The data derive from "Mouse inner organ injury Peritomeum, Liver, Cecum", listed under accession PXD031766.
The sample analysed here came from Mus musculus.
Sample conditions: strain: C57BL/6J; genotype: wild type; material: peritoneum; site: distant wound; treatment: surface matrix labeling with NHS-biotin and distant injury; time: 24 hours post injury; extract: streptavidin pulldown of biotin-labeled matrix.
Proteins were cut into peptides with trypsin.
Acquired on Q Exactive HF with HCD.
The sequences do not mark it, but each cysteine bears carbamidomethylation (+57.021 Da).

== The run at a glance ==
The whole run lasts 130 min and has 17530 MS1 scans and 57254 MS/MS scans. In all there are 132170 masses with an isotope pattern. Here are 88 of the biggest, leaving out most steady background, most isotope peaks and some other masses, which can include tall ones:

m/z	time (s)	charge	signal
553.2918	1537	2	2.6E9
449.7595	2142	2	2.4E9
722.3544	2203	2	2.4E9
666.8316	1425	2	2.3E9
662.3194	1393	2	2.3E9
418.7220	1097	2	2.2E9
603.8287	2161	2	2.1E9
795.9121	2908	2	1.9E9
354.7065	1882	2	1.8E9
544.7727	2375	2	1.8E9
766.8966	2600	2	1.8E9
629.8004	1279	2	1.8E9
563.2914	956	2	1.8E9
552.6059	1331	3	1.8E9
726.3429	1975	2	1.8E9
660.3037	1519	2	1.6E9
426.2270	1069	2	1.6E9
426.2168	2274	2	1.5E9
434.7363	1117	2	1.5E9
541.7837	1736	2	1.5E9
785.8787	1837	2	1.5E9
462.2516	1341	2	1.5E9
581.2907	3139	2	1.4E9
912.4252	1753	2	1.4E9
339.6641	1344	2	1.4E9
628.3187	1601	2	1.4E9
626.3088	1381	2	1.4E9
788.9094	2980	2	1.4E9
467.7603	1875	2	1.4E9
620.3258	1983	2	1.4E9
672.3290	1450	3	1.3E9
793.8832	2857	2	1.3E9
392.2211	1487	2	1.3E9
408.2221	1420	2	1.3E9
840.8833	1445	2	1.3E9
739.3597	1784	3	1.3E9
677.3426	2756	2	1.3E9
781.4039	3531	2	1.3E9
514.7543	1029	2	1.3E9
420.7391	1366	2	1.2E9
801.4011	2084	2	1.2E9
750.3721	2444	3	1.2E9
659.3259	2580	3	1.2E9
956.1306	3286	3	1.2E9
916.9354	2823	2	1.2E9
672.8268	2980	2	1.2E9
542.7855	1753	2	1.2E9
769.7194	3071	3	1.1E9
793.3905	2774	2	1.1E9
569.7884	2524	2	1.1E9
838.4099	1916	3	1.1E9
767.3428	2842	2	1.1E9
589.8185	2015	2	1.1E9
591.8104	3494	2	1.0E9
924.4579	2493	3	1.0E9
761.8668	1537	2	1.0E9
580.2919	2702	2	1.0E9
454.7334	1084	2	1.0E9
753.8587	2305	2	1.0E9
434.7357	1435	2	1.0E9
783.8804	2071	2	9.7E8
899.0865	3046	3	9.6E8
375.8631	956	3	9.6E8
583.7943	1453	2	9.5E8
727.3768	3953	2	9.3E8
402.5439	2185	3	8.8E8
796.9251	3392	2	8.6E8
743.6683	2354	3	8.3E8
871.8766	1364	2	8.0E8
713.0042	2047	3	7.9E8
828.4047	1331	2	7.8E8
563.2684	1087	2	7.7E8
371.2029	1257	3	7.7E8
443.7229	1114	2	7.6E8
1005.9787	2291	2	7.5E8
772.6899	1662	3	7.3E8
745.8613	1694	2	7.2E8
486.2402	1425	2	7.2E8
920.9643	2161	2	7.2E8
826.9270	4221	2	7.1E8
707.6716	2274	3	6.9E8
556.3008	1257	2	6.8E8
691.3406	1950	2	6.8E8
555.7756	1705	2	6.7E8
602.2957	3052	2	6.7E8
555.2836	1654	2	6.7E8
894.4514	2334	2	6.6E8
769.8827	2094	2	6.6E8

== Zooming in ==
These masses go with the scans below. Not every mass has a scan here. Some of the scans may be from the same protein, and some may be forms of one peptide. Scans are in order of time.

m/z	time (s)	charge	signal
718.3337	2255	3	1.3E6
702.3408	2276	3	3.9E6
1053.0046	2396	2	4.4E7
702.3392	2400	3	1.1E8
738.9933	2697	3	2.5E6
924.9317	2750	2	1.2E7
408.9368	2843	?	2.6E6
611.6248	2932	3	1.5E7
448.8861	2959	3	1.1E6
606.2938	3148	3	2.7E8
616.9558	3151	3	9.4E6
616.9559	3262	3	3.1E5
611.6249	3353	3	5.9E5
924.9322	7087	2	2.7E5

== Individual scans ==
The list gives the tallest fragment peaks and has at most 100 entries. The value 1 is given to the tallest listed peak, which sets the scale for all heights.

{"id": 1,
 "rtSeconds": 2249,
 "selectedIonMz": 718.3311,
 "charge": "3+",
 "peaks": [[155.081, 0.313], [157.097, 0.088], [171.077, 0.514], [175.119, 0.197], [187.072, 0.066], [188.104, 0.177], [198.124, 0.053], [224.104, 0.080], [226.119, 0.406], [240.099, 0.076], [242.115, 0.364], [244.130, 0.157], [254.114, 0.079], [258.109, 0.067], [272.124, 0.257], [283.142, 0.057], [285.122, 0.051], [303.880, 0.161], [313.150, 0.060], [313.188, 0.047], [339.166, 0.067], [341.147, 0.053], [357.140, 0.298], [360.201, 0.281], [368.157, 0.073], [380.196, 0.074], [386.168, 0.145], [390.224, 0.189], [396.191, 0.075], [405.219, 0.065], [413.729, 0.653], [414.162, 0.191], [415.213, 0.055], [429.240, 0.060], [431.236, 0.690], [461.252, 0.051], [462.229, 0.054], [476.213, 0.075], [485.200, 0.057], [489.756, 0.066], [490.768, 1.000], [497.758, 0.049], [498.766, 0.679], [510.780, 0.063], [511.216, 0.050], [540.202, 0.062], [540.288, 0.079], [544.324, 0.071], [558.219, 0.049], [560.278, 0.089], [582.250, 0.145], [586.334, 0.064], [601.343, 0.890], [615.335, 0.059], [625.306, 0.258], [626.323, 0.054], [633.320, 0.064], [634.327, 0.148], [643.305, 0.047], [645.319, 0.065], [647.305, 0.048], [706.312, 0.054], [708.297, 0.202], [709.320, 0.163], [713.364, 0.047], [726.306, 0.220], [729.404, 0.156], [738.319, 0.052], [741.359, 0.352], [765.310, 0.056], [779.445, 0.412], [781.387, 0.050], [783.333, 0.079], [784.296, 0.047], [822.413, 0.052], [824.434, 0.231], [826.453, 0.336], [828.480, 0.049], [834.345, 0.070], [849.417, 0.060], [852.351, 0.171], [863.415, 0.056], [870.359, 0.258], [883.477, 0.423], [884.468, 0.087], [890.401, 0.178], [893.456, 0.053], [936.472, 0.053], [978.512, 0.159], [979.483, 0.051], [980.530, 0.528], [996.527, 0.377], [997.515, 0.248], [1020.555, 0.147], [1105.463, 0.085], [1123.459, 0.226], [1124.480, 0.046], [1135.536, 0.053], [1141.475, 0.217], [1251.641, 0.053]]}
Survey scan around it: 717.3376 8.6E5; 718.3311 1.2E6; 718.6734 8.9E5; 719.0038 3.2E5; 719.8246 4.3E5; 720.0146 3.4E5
Peak annotations:
mz,ion
175.119,y1
240.099,b3-H2O
242.115,internal-P[+15.9949]GA
254.114,internal-P[+15.9949]GT-H2O
258.109,b3
272.124,internal-P[+15.9949]GT
283.142,internal-GPQ
357.140,internal-P[+15.9949]GAD
360.201,y3
368.157,b5-H2O
386.168,b5
396.191,internal-P[+15.9949]GPQ
405.219,y8-NH3²⁺
413.729,y8²⁺
414.162,internal-P[+15.9949]GADG
431.236,y4
498.766,y10²⁺
540.202,b7-H2O
540.288,y11-H2O²⁺
544.324,y5
558.219,b7
601.343,y6
634.327,y13²⁺
729.404,y7
826.453,y8
883.477,y9
996.527,y10
Suggested sequence: GSP[+15.9949]GADGP[+15.9949]AGSP[+15.9949]GTP[+15.9949]GPQGIAGQR (prob. 0.55)
Protein: Collagen alpha-1(I) chain (Col1a1, P11087), if the peptide is right

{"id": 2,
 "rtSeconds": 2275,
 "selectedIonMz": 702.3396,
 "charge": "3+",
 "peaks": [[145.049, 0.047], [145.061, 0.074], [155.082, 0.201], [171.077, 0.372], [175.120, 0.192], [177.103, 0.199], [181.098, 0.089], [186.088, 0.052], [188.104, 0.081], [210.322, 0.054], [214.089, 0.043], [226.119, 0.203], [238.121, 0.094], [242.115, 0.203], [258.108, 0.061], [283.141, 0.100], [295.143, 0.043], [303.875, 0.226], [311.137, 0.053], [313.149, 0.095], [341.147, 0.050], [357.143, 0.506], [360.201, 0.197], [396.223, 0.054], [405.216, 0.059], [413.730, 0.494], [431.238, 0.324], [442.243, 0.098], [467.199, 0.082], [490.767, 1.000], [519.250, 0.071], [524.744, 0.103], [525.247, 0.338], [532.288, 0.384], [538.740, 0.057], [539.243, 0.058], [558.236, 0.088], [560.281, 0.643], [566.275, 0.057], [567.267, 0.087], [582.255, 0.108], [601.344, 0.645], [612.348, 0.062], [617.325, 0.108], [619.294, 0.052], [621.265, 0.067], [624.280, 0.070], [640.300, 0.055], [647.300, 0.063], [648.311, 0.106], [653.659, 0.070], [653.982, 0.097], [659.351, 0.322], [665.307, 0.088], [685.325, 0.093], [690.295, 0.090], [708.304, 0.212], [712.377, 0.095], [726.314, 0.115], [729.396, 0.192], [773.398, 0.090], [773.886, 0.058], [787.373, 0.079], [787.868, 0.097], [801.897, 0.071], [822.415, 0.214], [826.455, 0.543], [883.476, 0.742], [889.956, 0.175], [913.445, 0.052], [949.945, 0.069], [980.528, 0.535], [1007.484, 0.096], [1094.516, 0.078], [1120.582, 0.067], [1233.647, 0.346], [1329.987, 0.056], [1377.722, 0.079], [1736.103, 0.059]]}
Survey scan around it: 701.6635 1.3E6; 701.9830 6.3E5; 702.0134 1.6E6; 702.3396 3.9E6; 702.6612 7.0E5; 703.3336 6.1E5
Peak annotations:
mz,ion
145.061,b2
155.082,internal-PG
171.077,internal-P[+15.9949]G
175.120,y1
186.088,internal-QG
226.119,internal-PQ
242.115,b3
258.108,internal-GSP[+15.9949]
283.141,internal-GPQ
313.149,internal-SPGA
341.147,internal-PGAD
360.201,y3
396.223,internal-PQGI
405.216,y8-NH3²⁺
413.730,y8²⁺
431.238,y4
442.243,y9²⁺
490.767,y10²⁺
532.288,y11-H2O²⁺
601.344,y6
617.325,y13-H2O²⁺
621.265,b8-H2O
712.377,y7-NH3
729.396,y7
773.398,y17-H2O²⁺
773.886,y17-NH3²⁺
801.897,y18-H2O²⁺
826.455,y8
883.476,y9
980.528,y10
1120.582,y12-H2O
1233.647,y13-H2O
Suggested sequence: GSPGADGPAGSP[+15.9949]GTPGPQGIAGQR (prob. 0.20); or GSP[+15.9949]GADGPAGSPGTPGPQGIAGQR (prob. 0.15)
The site of the modification is ambiguous.
Protein: Collagen alpha-1(I) chain (Col1a1, P11087), if the peptide is right

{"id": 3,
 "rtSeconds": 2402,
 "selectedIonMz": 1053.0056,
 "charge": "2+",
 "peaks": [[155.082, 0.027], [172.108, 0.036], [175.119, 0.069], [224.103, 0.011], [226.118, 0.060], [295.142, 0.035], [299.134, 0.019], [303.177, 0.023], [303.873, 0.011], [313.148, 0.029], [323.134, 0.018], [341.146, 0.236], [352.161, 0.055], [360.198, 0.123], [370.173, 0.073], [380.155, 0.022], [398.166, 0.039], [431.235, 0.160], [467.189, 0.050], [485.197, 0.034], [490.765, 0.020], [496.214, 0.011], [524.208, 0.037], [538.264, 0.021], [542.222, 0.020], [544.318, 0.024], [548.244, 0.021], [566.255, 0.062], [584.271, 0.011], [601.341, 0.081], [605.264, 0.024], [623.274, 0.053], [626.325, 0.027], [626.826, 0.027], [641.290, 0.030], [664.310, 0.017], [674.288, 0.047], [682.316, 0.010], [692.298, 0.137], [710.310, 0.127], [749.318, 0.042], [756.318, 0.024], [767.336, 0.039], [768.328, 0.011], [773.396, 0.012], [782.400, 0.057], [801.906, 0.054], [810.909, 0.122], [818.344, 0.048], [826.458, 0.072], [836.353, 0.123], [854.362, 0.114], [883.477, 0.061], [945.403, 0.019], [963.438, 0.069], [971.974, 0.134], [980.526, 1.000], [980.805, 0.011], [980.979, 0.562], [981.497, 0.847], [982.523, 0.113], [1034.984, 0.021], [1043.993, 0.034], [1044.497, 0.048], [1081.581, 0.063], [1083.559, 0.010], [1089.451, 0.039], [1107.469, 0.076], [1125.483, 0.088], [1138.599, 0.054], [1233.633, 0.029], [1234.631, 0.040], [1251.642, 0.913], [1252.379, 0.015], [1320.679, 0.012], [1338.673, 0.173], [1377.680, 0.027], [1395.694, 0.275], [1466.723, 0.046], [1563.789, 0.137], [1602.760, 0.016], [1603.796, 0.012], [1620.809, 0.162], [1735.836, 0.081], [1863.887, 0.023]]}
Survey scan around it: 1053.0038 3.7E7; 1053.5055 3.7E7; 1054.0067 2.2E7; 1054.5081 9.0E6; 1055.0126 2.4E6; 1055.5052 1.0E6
Peak annotations:
mz,ion
155.082,internal-PG
175.119,y1
224.103,b3-H2O
226.118,internal-PQ
299.134,b4
303.177,y2
313.148,internal-SPGA
341.146,internal-PGAD
352.161,b5-H2O
360.198,y3
370.173,b5
398.166,internal-PGADG
431.235,y4
467.189,b6-H2O
485.197,b6
524.208,b7-H2O
542.222,b7
544.318,y5
601.341,y6
626.325,y13²⁺
626.826,y13²⁺ isotope
682.316,a9
692.298,b9-H2O
710.310,b9
749.318,b10-H2O
767.336,b10
773.396,y17-H2O²⁺
782.400,y17²⁺
801.906,y18-H2O²⁺
810.909,y18²⁺
826.458,y8
836.353,b11-H2O
854.362,b11
883.477,y9
971.974,y22-H2O²⁺
980.526,y10
980.979,y22²⁺
1043.993,precursor-H2O²⁺
1044.497,precursor-NH3²⁺
1081.581,y11
1107.469,b14-H2O
1125.483,b14
1138.599,y12
1233.633,y13-H2O
1234.631,y13-NH3
1251.642,y13
1320.679,y14-H2O
1338.673,y14
1377.680,y15-H2O
1395.694,y15
1466.723,y16
1563.789,y17
1603.796,y18-NH3
1620.809,y18
1735.836,y19
1863.887,y21
Suggested sequence: GSPGADGPAGSP[+15.9949]GTPGPQGIAGQR (prob. 0.90)
Protein: Collagen alpha-1(I) chain (Col1a1, P11087)

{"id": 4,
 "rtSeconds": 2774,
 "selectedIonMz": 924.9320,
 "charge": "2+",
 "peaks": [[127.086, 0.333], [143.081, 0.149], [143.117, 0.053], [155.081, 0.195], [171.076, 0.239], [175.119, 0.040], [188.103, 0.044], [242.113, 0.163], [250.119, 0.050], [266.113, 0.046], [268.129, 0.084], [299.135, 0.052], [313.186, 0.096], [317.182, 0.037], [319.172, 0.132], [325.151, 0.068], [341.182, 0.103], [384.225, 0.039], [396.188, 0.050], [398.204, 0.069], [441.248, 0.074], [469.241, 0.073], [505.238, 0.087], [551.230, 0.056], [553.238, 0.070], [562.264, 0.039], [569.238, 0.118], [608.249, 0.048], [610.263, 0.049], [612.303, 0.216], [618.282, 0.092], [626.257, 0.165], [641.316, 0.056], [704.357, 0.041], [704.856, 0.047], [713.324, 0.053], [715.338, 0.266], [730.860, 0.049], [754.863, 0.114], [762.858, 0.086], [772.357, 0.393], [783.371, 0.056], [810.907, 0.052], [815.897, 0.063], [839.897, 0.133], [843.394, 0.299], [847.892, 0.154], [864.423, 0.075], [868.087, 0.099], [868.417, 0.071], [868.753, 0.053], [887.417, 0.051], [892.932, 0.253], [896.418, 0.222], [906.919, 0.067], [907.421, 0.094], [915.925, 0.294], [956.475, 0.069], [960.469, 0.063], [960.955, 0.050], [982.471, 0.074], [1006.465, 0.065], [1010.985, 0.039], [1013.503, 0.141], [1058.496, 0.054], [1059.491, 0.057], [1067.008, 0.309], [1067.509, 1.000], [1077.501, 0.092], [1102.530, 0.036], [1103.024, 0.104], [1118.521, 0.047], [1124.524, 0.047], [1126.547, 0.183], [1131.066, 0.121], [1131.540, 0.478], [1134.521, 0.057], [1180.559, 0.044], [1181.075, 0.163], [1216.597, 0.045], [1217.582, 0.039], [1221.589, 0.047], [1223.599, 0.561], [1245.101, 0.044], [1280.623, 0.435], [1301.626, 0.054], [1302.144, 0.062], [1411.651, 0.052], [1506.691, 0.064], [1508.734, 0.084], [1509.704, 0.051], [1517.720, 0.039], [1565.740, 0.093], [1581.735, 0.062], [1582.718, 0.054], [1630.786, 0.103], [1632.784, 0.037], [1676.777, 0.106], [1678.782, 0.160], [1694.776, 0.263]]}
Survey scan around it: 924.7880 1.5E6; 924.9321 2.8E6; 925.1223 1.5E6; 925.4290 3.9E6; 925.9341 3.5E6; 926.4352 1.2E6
Peak annotations:
mz,ion
127.086,a2
143.081,internal-P[+15.9949]G-CO
155.081,b2
171.076,internal-P[+15.9949]G
175.119,y1
250.119,b3-H2O
268.129,b3
319.172,y3
325.151,b4
505.238,y5
551.230,b6-H2O
569.238,b6
608.249,b7-H2O
612.303,y13²⁺
618.282,y6
626.257,b7
715.338,y7
762.858,y16²⁺
772.357,y8
843.394,y9
847.892,y18²⁺
887.417,y19-H2O²⁺
896.418,y19²⁺
915.925,precursor-H2O²⁺
956.475,y10
1006.465,b11
1013.503,y11
1059.491,b12-H2O
1077.501,b12
1126.547,y12
1134.521,b13
1223.599,y13
1280.623,y14
1411.651,y15
1506.691,y16-H2O
1581.735,y17
1676.777,y18-H2O
1694.776,y18
Suggested sequence: GPP[+15.9949]GP[+15.9949]MGPP[+15.9949]GLAGPP[+15.9949]GESGR (prob. 0.55); or GPP[+15.9949]GPM[+15.9949]GPP[+15.9949]GLAGPP[+15.9949]GESGR (prob. 0.10); or GP[+15.9949]P[+15.9949]GPMGPP[+15.9949]GLAGPP[+15.9949]GESGR (prob. 0.05)
The site of the modification is ambiguous.
Protein: Collagen alpha-1(I) chain (Col1a1, P11087), if the peptide is right

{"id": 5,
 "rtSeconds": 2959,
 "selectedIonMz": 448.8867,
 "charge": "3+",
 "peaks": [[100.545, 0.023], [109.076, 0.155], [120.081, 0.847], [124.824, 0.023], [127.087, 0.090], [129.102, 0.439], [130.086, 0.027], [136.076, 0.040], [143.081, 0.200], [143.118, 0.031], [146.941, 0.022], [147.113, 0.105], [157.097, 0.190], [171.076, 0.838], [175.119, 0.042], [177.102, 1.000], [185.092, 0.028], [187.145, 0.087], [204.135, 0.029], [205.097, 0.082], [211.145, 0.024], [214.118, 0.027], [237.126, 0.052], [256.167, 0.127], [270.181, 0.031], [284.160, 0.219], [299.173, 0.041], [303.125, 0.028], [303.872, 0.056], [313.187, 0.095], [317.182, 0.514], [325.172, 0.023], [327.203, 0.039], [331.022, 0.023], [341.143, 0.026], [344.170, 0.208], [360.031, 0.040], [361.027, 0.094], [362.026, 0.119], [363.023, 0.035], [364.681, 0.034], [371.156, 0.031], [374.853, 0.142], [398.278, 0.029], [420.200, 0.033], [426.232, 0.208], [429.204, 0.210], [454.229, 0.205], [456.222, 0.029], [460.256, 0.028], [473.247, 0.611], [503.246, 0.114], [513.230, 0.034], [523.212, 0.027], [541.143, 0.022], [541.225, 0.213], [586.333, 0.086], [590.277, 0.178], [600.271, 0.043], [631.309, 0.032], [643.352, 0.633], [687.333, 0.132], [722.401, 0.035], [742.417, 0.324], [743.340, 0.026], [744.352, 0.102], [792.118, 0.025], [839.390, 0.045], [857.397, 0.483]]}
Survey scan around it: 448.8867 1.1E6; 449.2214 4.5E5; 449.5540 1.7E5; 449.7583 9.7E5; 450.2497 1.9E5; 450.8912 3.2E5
Peak annotations:
mz,ion
120.081,immonium F
129.102,y1-H2O
130.086,y1-NH3
143.081,internal-P[+15.9949]G-CO
147.113,y1
157.097,internal-PS-CO
171.076,internal-P[+15.9949]G
177.102,a2
185.092,internal-PS
204.135,y2
205.097,b2
284.160,internal-P[+15.9949]GL
299.173,y3-H2O
317.182,y3
344.170,y7²⁺
371.156,internal-PSGE
420.200,y9-H2O²⁺
429.204,y9²⁺
454.229,internal-P[+15.9949]GLP[+15.9949]G
503.246,y5
541.225,internal-P[+15.9949]GPSGE
590.277,y6
687.333,y7
744.352,y8
839.390,y9-H2O
857.397,y9
Suggested sequence: GFP[+15.9949]GLP[+15.9949]GPSGEP[+15.9949]GK (prob. 0.70)
Protein: Collagen alpha-1(I) chain (Col1a1, P11087) (or a close relative), if the peptide is right

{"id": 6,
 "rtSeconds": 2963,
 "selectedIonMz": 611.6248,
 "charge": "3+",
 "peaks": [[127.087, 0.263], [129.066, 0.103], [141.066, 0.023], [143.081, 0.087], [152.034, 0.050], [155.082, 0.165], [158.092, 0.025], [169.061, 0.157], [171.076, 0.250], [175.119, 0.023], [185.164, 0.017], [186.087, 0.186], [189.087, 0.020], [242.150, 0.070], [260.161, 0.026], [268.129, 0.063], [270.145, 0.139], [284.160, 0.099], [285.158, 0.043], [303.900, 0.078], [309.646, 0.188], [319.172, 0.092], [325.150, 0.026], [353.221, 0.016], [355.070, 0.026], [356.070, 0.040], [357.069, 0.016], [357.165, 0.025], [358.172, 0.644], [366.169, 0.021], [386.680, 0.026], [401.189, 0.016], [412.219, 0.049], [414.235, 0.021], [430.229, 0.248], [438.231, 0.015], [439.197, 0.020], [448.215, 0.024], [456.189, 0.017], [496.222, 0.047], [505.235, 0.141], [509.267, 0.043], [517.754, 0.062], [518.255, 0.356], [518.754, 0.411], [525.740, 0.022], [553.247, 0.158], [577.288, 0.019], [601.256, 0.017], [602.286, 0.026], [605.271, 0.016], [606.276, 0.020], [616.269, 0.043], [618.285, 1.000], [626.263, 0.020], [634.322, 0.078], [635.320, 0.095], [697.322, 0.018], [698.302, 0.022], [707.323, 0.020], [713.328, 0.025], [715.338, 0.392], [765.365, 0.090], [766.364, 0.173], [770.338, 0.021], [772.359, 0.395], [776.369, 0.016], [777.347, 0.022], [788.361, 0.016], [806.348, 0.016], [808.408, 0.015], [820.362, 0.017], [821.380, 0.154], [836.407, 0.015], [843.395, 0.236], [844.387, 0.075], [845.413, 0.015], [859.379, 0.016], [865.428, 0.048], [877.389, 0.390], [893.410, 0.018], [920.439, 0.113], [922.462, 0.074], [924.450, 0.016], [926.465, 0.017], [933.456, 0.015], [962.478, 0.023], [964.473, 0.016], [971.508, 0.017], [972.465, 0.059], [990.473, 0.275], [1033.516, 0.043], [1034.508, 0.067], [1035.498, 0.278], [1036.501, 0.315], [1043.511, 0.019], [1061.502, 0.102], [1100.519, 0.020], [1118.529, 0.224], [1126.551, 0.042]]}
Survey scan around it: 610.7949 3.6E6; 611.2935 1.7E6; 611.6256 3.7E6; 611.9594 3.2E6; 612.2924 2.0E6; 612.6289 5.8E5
Peak annotations:
mz,ion
127.087,a2
129.066,internal-AG
143.081,internal-P[+15.9949]G-CO
155.082,b2
158.092,y1-NH3
171.076,internal-P[+15.9949]G
175.119,y1
242.150,internal-GLA
268.129,b3
284.160,internal-P[+15.9949]GL
309.646,y6²⁺
319.172,y3
325.150,b4
358.172,y7²⁺
386.680,y8²⁺
412.219,internal-P[+15.9949]GLAG
448.215,y4
456.189,internal-P[+15.9949]GPMG
496.222,internal-PP[+15.9949]GPM
505.235,y5
553.247,b6
601.256,y6-NH3
618.285,y6
697.322,y7-H2O
707.323,b8
715.338,y7
772.359,y8
820.362,b9
843.395,y9
859.379,b10-H2O
877.389,b10
962.478,a11
972.465,b11-H2O
990.473,b11
1033.516,a12
1061.502,b12
1100.519,b13-H2O
1118.529,b13
1126.551,y12
Suggested sequence: GPP[+15.9949]GPMGPP[+15.9949]GLAGPP[+15.9949]GESGR (prob. 0.70)
Protein: Collagen alpha-1(I) chain (Col1a1, P11087), if the peptide is right

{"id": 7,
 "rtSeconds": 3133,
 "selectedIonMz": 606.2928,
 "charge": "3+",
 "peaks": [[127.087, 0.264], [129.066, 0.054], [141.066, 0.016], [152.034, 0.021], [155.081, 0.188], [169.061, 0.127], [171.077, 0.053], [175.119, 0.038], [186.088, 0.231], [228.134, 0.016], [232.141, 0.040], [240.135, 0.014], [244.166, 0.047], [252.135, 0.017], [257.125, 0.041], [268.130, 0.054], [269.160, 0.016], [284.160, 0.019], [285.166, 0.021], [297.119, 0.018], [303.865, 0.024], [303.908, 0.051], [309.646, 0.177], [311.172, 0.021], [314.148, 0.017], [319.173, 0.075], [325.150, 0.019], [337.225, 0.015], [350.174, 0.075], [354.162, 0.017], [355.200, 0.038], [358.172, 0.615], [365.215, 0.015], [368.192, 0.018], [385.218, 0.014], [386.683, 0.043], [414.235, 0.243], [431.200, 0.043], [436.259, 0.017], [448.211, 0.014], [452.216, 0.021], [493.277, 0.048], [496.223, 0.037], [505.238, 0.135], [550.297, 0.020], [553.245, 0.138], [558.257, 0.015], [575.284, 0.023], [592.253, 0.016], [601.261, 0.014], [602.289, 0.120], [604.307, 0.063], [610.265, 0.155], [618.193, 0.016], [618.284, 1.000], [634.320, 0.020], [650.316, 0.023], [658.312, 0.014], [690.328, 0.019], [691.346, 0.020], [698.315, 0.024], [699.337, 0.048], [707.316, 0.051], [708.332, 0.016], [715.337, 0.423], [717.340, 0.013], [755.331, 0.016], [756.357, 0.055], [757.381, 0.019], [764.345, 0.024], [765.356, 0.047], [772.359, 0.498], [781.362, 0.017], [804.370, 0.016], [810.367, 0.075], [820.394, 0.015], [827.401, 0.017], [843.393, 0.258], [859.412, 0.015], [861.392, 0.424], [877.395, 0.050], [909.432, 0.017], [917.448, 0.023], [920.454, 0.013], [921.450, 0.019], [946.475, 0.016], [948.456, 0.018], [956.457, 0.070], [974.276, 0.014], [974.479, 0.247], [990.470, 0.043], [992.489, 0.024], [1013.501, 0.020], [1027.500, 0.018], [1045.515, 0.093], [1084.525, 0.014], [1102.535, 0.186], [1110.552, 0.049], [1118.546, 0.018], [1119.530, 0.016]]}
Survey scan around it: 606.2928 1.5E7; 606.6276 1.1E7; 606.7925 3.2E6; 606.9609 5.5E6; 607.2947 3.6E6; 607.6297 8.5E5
Peak annotations:
mz,ion
127.087,a2
129.066,internal-AG
155.081,b2
171.077,internal-P[+15.9949]G
175.119,y1
232.141,y2
240.135,a3
252.135,internal-GPP
268.130,b3
309.646,y6²⁺
319.173,y3
325.150,b4
358.172,y7²⁺
386.683,y8²⁺
448.211,y4
493.277,internal-PPGLAG
496.223,internal-PP[+15.9949]GPM
505.238,y5
553.245,b6
592.253,b7-H2O
601.261,y6-NH3
604.307,y13²⁺
610.265,b7
618.284,y6
698.315,y7-NH3
707.316,b8
715.337,y7
755.331,y8-NH3
772.359,y8
804.370,b9
843.393,y9
861.392,b10
946.475,a11
956.457,b11-H2O
974.479,b11
1013.501,y11
1027.500,b12-H2O
1045.515,b12
1084.525,b13-H2O
1102.535,b13
1110.552,y12
Suggested sequence: GPP[+15.9949]GPMGPPGLAGPP[+15.9949]GESGR (prob. 0.70)
Protein: Collagen alpha-1(I) chain (Col1a1, P11087), if the peptide is right

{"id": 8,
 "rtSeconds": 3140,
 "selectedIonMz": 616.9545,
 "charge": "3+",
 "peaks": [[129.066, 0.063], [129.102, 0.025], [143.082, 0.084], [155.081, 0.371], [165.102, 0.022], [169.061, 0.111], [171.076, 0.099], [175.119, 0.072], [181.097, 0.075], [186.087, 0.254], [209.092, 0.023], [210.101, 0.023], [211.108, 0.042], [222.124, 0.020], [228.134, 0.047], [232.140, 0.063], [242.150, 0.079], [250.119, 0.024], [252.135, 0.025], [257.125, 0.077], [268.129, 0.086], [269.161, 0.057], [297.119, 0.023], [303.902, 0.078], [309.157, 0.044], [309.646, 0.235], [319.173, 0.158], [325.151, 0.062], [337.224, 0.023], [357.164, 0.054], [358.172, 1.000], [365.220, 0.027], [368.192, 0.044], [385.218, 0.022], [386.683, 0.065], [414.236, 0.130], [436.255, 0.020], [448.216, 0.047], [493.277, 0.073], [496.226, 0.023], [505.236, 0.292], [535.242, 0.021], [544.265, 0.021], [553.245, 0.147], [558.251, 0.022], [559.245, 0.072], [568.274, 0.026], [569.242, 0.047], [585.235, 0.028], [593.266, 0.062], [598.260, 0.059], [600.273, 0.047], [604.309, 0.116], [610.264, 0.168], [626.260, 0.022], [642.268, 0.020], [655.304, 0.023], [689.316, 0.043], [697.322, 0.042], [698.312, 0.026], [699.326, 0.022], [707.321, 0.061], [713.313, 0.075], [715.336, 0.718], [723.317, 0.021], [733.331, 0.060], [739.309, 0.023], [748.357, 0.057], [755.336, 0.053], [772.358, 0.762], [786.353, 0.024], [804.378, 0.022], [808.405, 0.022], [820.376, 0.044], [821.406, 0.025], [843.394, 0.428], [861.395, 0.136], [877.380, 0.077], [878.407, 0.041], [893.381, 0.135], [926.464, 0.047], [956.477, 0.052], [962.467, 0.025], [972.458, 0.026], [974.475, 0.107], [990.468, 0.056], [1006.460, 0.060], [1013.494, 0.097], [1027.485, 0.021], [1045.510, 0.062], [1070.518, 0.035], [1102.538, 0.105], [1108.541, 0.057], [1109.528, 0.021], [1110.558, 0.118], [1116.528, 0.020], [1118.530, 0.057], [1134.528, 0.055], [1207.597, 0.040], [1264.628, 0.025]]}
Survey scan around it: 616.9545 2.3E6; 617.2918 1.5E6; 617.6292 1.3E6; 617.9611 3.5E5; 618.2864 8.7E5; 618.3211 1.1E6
Peak annotations:
mz,ion
129.066,internal-AG
143.082,internal-P[+15.9949]G-CO
155.081,b2
171.076,internal-P[+15.9949]G
175.119,y1
211.108,internal-PP[+15.9949]
232.140,y2
242.150,internal-GLA
250.119,b3-H2O
268.129,b3
309.646,y6²⁺
319.173,y3
325.151,b4
358.172,y7²⁺
386.683,y8²⁺
448.216,y4
496.226,internal-PP[+15.9949]GPM
505.236,y5
553.245,b6
569.242,internal-P[+15.9949]GPMGP[+15.9949]
600.273,y6-H2O
610.264,b7
697.322,y7-H2O
698.312,y7-NH3
715.336,y7
723.317,b8
755.336,y8-NH3
772.358,y8
843.394,y9
893.381,b10
956.477,y10
1006.460,b11
1013.494,y11
1108.541,y12-H2O
1109.528,y12-NH3
1134.528,b13
Suggested sequence: GPP[+15.9949]GPMGP[+15.9949]P[+15.9949]GLAGPP[+15.9949]GESGR (prob. 0.40); or GPP[+15.9949]GP[+15.9949]M[+15.9949]GPPGLAGPP[+15.9949]GESGR (prob. 0.15); or GPP[+15.9949]GPM[+15.9949]GPP[+15.9949]GLAGPP[+15.9949]GESGR (prob. 0.05); or GPP[+15.9949]GP[+15.9949]MGPP[+15.9949]GLAGPP[+15.9949]GESGR (prob. 0.05)
The site of the modification is ambiguous.
Protein: Collagen alpha-1(I) chain (Col1a1, P11087), if the peptide is right

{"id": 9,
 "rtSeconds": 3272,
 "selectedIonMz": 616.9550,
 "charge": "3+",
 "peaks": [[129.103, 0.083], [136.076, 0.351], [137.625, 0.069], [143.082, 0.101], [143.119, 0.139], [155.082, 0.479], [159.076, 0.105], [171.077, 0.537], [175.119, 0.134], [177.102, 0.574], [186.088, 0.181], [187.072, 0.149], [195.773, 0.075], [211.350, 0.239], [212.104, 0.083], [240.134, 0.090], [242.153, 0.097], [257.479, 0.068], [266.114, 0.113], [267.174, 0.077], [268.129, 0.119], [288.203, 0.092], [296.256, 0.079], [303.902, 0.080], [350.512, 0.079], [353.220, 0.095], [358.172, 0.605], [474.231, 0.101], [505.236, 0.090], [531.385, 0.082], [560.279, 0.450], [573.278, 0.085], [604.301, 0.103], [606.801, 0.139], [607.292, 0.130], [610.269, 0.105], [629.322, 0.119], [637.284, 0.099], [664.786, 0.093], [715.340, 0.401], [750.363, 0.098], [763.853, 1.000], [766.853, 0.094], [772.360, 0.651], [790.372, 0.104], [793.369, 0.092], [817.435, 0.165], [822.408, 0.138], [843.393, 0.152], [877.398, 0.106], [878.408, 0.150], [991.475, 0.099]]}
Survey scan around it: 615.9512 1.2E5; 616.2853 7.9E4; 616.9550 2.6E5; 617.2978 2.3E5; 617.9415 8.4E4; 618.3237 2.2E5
Peak annotations: no assignments
Suggested sequence: no reliable match

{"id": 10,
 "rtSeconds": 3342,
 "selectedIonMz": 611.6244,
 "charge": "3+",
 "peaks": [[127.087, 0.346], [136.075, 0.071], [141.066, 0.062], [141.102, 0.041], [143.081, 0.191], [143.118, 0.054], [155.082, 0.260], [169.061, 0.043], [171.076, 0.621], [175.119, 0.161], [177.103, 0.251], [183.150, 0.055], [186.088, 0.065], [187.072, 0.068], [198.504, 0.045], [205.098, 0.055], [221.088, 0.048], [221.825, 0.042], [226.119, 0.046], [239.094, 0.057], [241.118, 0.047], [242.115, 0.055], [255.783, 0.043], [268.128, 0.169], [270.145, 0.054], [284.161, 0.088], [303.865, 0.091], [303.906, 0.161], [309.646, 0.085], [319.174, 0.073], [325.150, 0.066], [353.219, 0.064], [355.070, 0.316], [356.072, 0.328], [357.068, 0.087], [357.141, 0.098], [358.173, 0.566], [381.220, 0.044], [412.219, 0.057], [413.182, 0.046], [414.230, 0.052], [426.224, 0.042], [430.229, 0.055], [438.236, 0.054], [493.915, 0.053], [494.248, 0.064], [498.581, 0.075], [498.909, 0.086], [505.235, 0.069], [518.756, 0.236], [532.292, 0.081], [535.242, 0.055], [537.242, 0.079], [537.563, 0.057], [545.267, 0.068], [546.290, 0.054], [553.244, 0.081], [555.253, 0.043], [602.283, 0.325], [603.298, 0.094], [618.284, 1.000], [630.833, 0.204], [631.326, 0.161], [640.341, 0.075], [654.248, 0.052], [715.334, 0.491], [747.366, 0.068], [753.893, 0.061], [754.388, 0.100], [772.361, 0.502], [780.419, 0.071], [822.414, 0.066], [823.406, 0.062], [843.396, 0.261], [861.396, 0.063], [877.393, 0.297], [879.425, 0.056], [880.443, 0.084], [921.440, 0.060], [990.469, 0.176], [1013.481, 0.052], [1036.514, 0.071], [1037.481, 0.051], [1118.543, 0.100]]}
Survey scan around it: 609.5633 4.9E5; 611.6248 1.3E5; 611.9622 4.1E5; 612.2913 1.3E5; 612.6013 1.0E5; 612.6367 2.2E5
Peak annotations:
mz,ion
127.087,a2
143.081,internal-P[+15.9949]G-CO
155.082,b2
169.061,internal-GE-H2O
171.076,internal-P[+15.9949]G
175.119,y1
187.072,internal-GE
226.119,internal-AGP
268.128,b3
284.161,internal-P[+15.9949]GL
309.646,y6²⁺
319.174,y3
325.150,b4
358.173,y7²⁺
412.219,internal-P[+15.9949]GLAG
505.235,y5
535.242,b6-H2O
553.244,b6
603.298,y13-H2O²⁺
618.284,y6
715.334,y7
772.361,y8
843.396,y9
877.393,b10
879.425,y19-H2O²⁺
990.469,b11
1013.481,y11
1118.543,b13
Suggested sequence: GPP[+15.9949]GPMGPP[+15.9949]GLAGPP[+15.9949]GESGR (prob. 0.65)
Protein: Collagen alpha-1(I) chain (Col1a1, P11087), if the peptide is right

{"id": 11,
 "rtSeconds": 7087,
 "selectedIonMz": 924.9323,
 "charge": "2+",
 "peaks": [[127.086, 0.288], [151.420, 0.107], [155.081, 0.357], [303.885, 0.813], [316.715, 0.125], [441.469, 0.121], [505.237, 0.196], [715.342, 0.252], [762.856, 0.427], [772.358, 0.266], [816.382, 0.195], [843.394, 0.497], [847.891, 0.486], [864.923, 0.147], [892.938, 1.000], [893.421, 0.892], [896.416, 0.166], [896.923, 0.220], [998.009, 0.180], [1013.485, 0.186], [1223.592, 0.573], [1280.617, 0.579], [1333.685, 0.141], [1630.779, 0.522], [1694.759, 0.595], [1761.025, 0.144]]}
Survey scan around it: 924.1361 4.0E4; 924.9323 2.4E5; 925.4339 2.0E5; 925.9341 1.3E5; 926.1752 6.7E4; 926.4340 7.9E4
Peak annotations:
mz,ion
127.086,a2
155.081,b2
505.237,y5
715.342,y7
762.856,y16²⁺
772.358,y8
843.394,y9
847.891,y18²⁺
896.416,y19²⁺
896.923,y19²⁺ isotope
1013.485,y11
1223.592,y13
1280.617,y14
1694.759,y18
Suggested sequence: GPP[+15.9949]GP[+15.9949]MGPP[+15.9949]GLAGPP[+15.9949]GESGR (prob. 0.35); or GPP[+15.9949]GPM[+15.9949]GPP[+15.9949]GLAGPP[+15.9949]GESGR (prob. 0.30)
The site of the modification is ambiguous.
Protein: Collagen alpha-1(I) chain (Col1a1, P11087), if the peptide is right

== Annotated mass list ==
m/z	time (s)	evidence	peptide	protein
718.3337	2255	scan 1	GSP[+15.9949]GADGP[+15.9949]AGSP[+15.9949]GTP[+15.9949]GPQGIAGQR (uncertain)	Col1a1, if the peptide is right
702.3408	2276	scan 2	GSPGADGPAGSP[+15.9949]GTPGPQGIAGQR (only a guess)	Col1a1, if the peptide is right
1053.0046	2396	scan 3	GSPGADGPAGSP[+15.9949]GTPGPQGIAGQR	Col1a1
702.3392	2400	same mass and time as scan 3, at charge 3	GSPGADGPAGSP[+15.9949]GTPGPQGIAGQR	Col1a1
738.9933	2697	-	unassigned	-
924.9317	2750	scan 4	GPP[+15.9949]GP[+15.9949]MGPP[+15.9949]GLAGPP[+15.9949]GESGR (uncertain)	Col1a1, if the peptide is right
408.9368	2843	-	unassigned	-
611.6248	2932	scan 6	GPP[+15.9949]GPMGPP[+15.9949]GLAGPP[+15.9949]GESGR (uncertain)	Col1a1, if the peptide is right
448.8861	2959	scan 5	GFP[+15.9949]GLP[+15.9949]GPSGEP[+15.9949]GK (uncertain)	Col1a1 (or a close relative), if the peptide is right
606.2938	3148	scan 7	GPP[+15.9949]GPMGPPGLAGPP[+15.9949]GESGR (uncertain)	Col1a1, if the peptide is right
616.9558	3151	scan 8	GPP[+15.9949]GPMGP[+15.9949]P[+15.9949]GLAGPP[+15.9949]GESGR (only a guess)	Col1a1, if the peptide is right
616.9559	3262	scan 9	unassigned	-
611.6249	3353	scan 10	GPP[+15.9949]GPMGPP[+15.9949]GLAGPP[+15.9949]GESGR (uncertain)	Col1a1, if the peptide is right
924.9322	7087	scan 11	GPP[+15.9949]GP[+15.9949]MGPP[+15.9949]GLAGPP[+15.9949]GESGR (only a guess)	Col1a1, if the peptide is right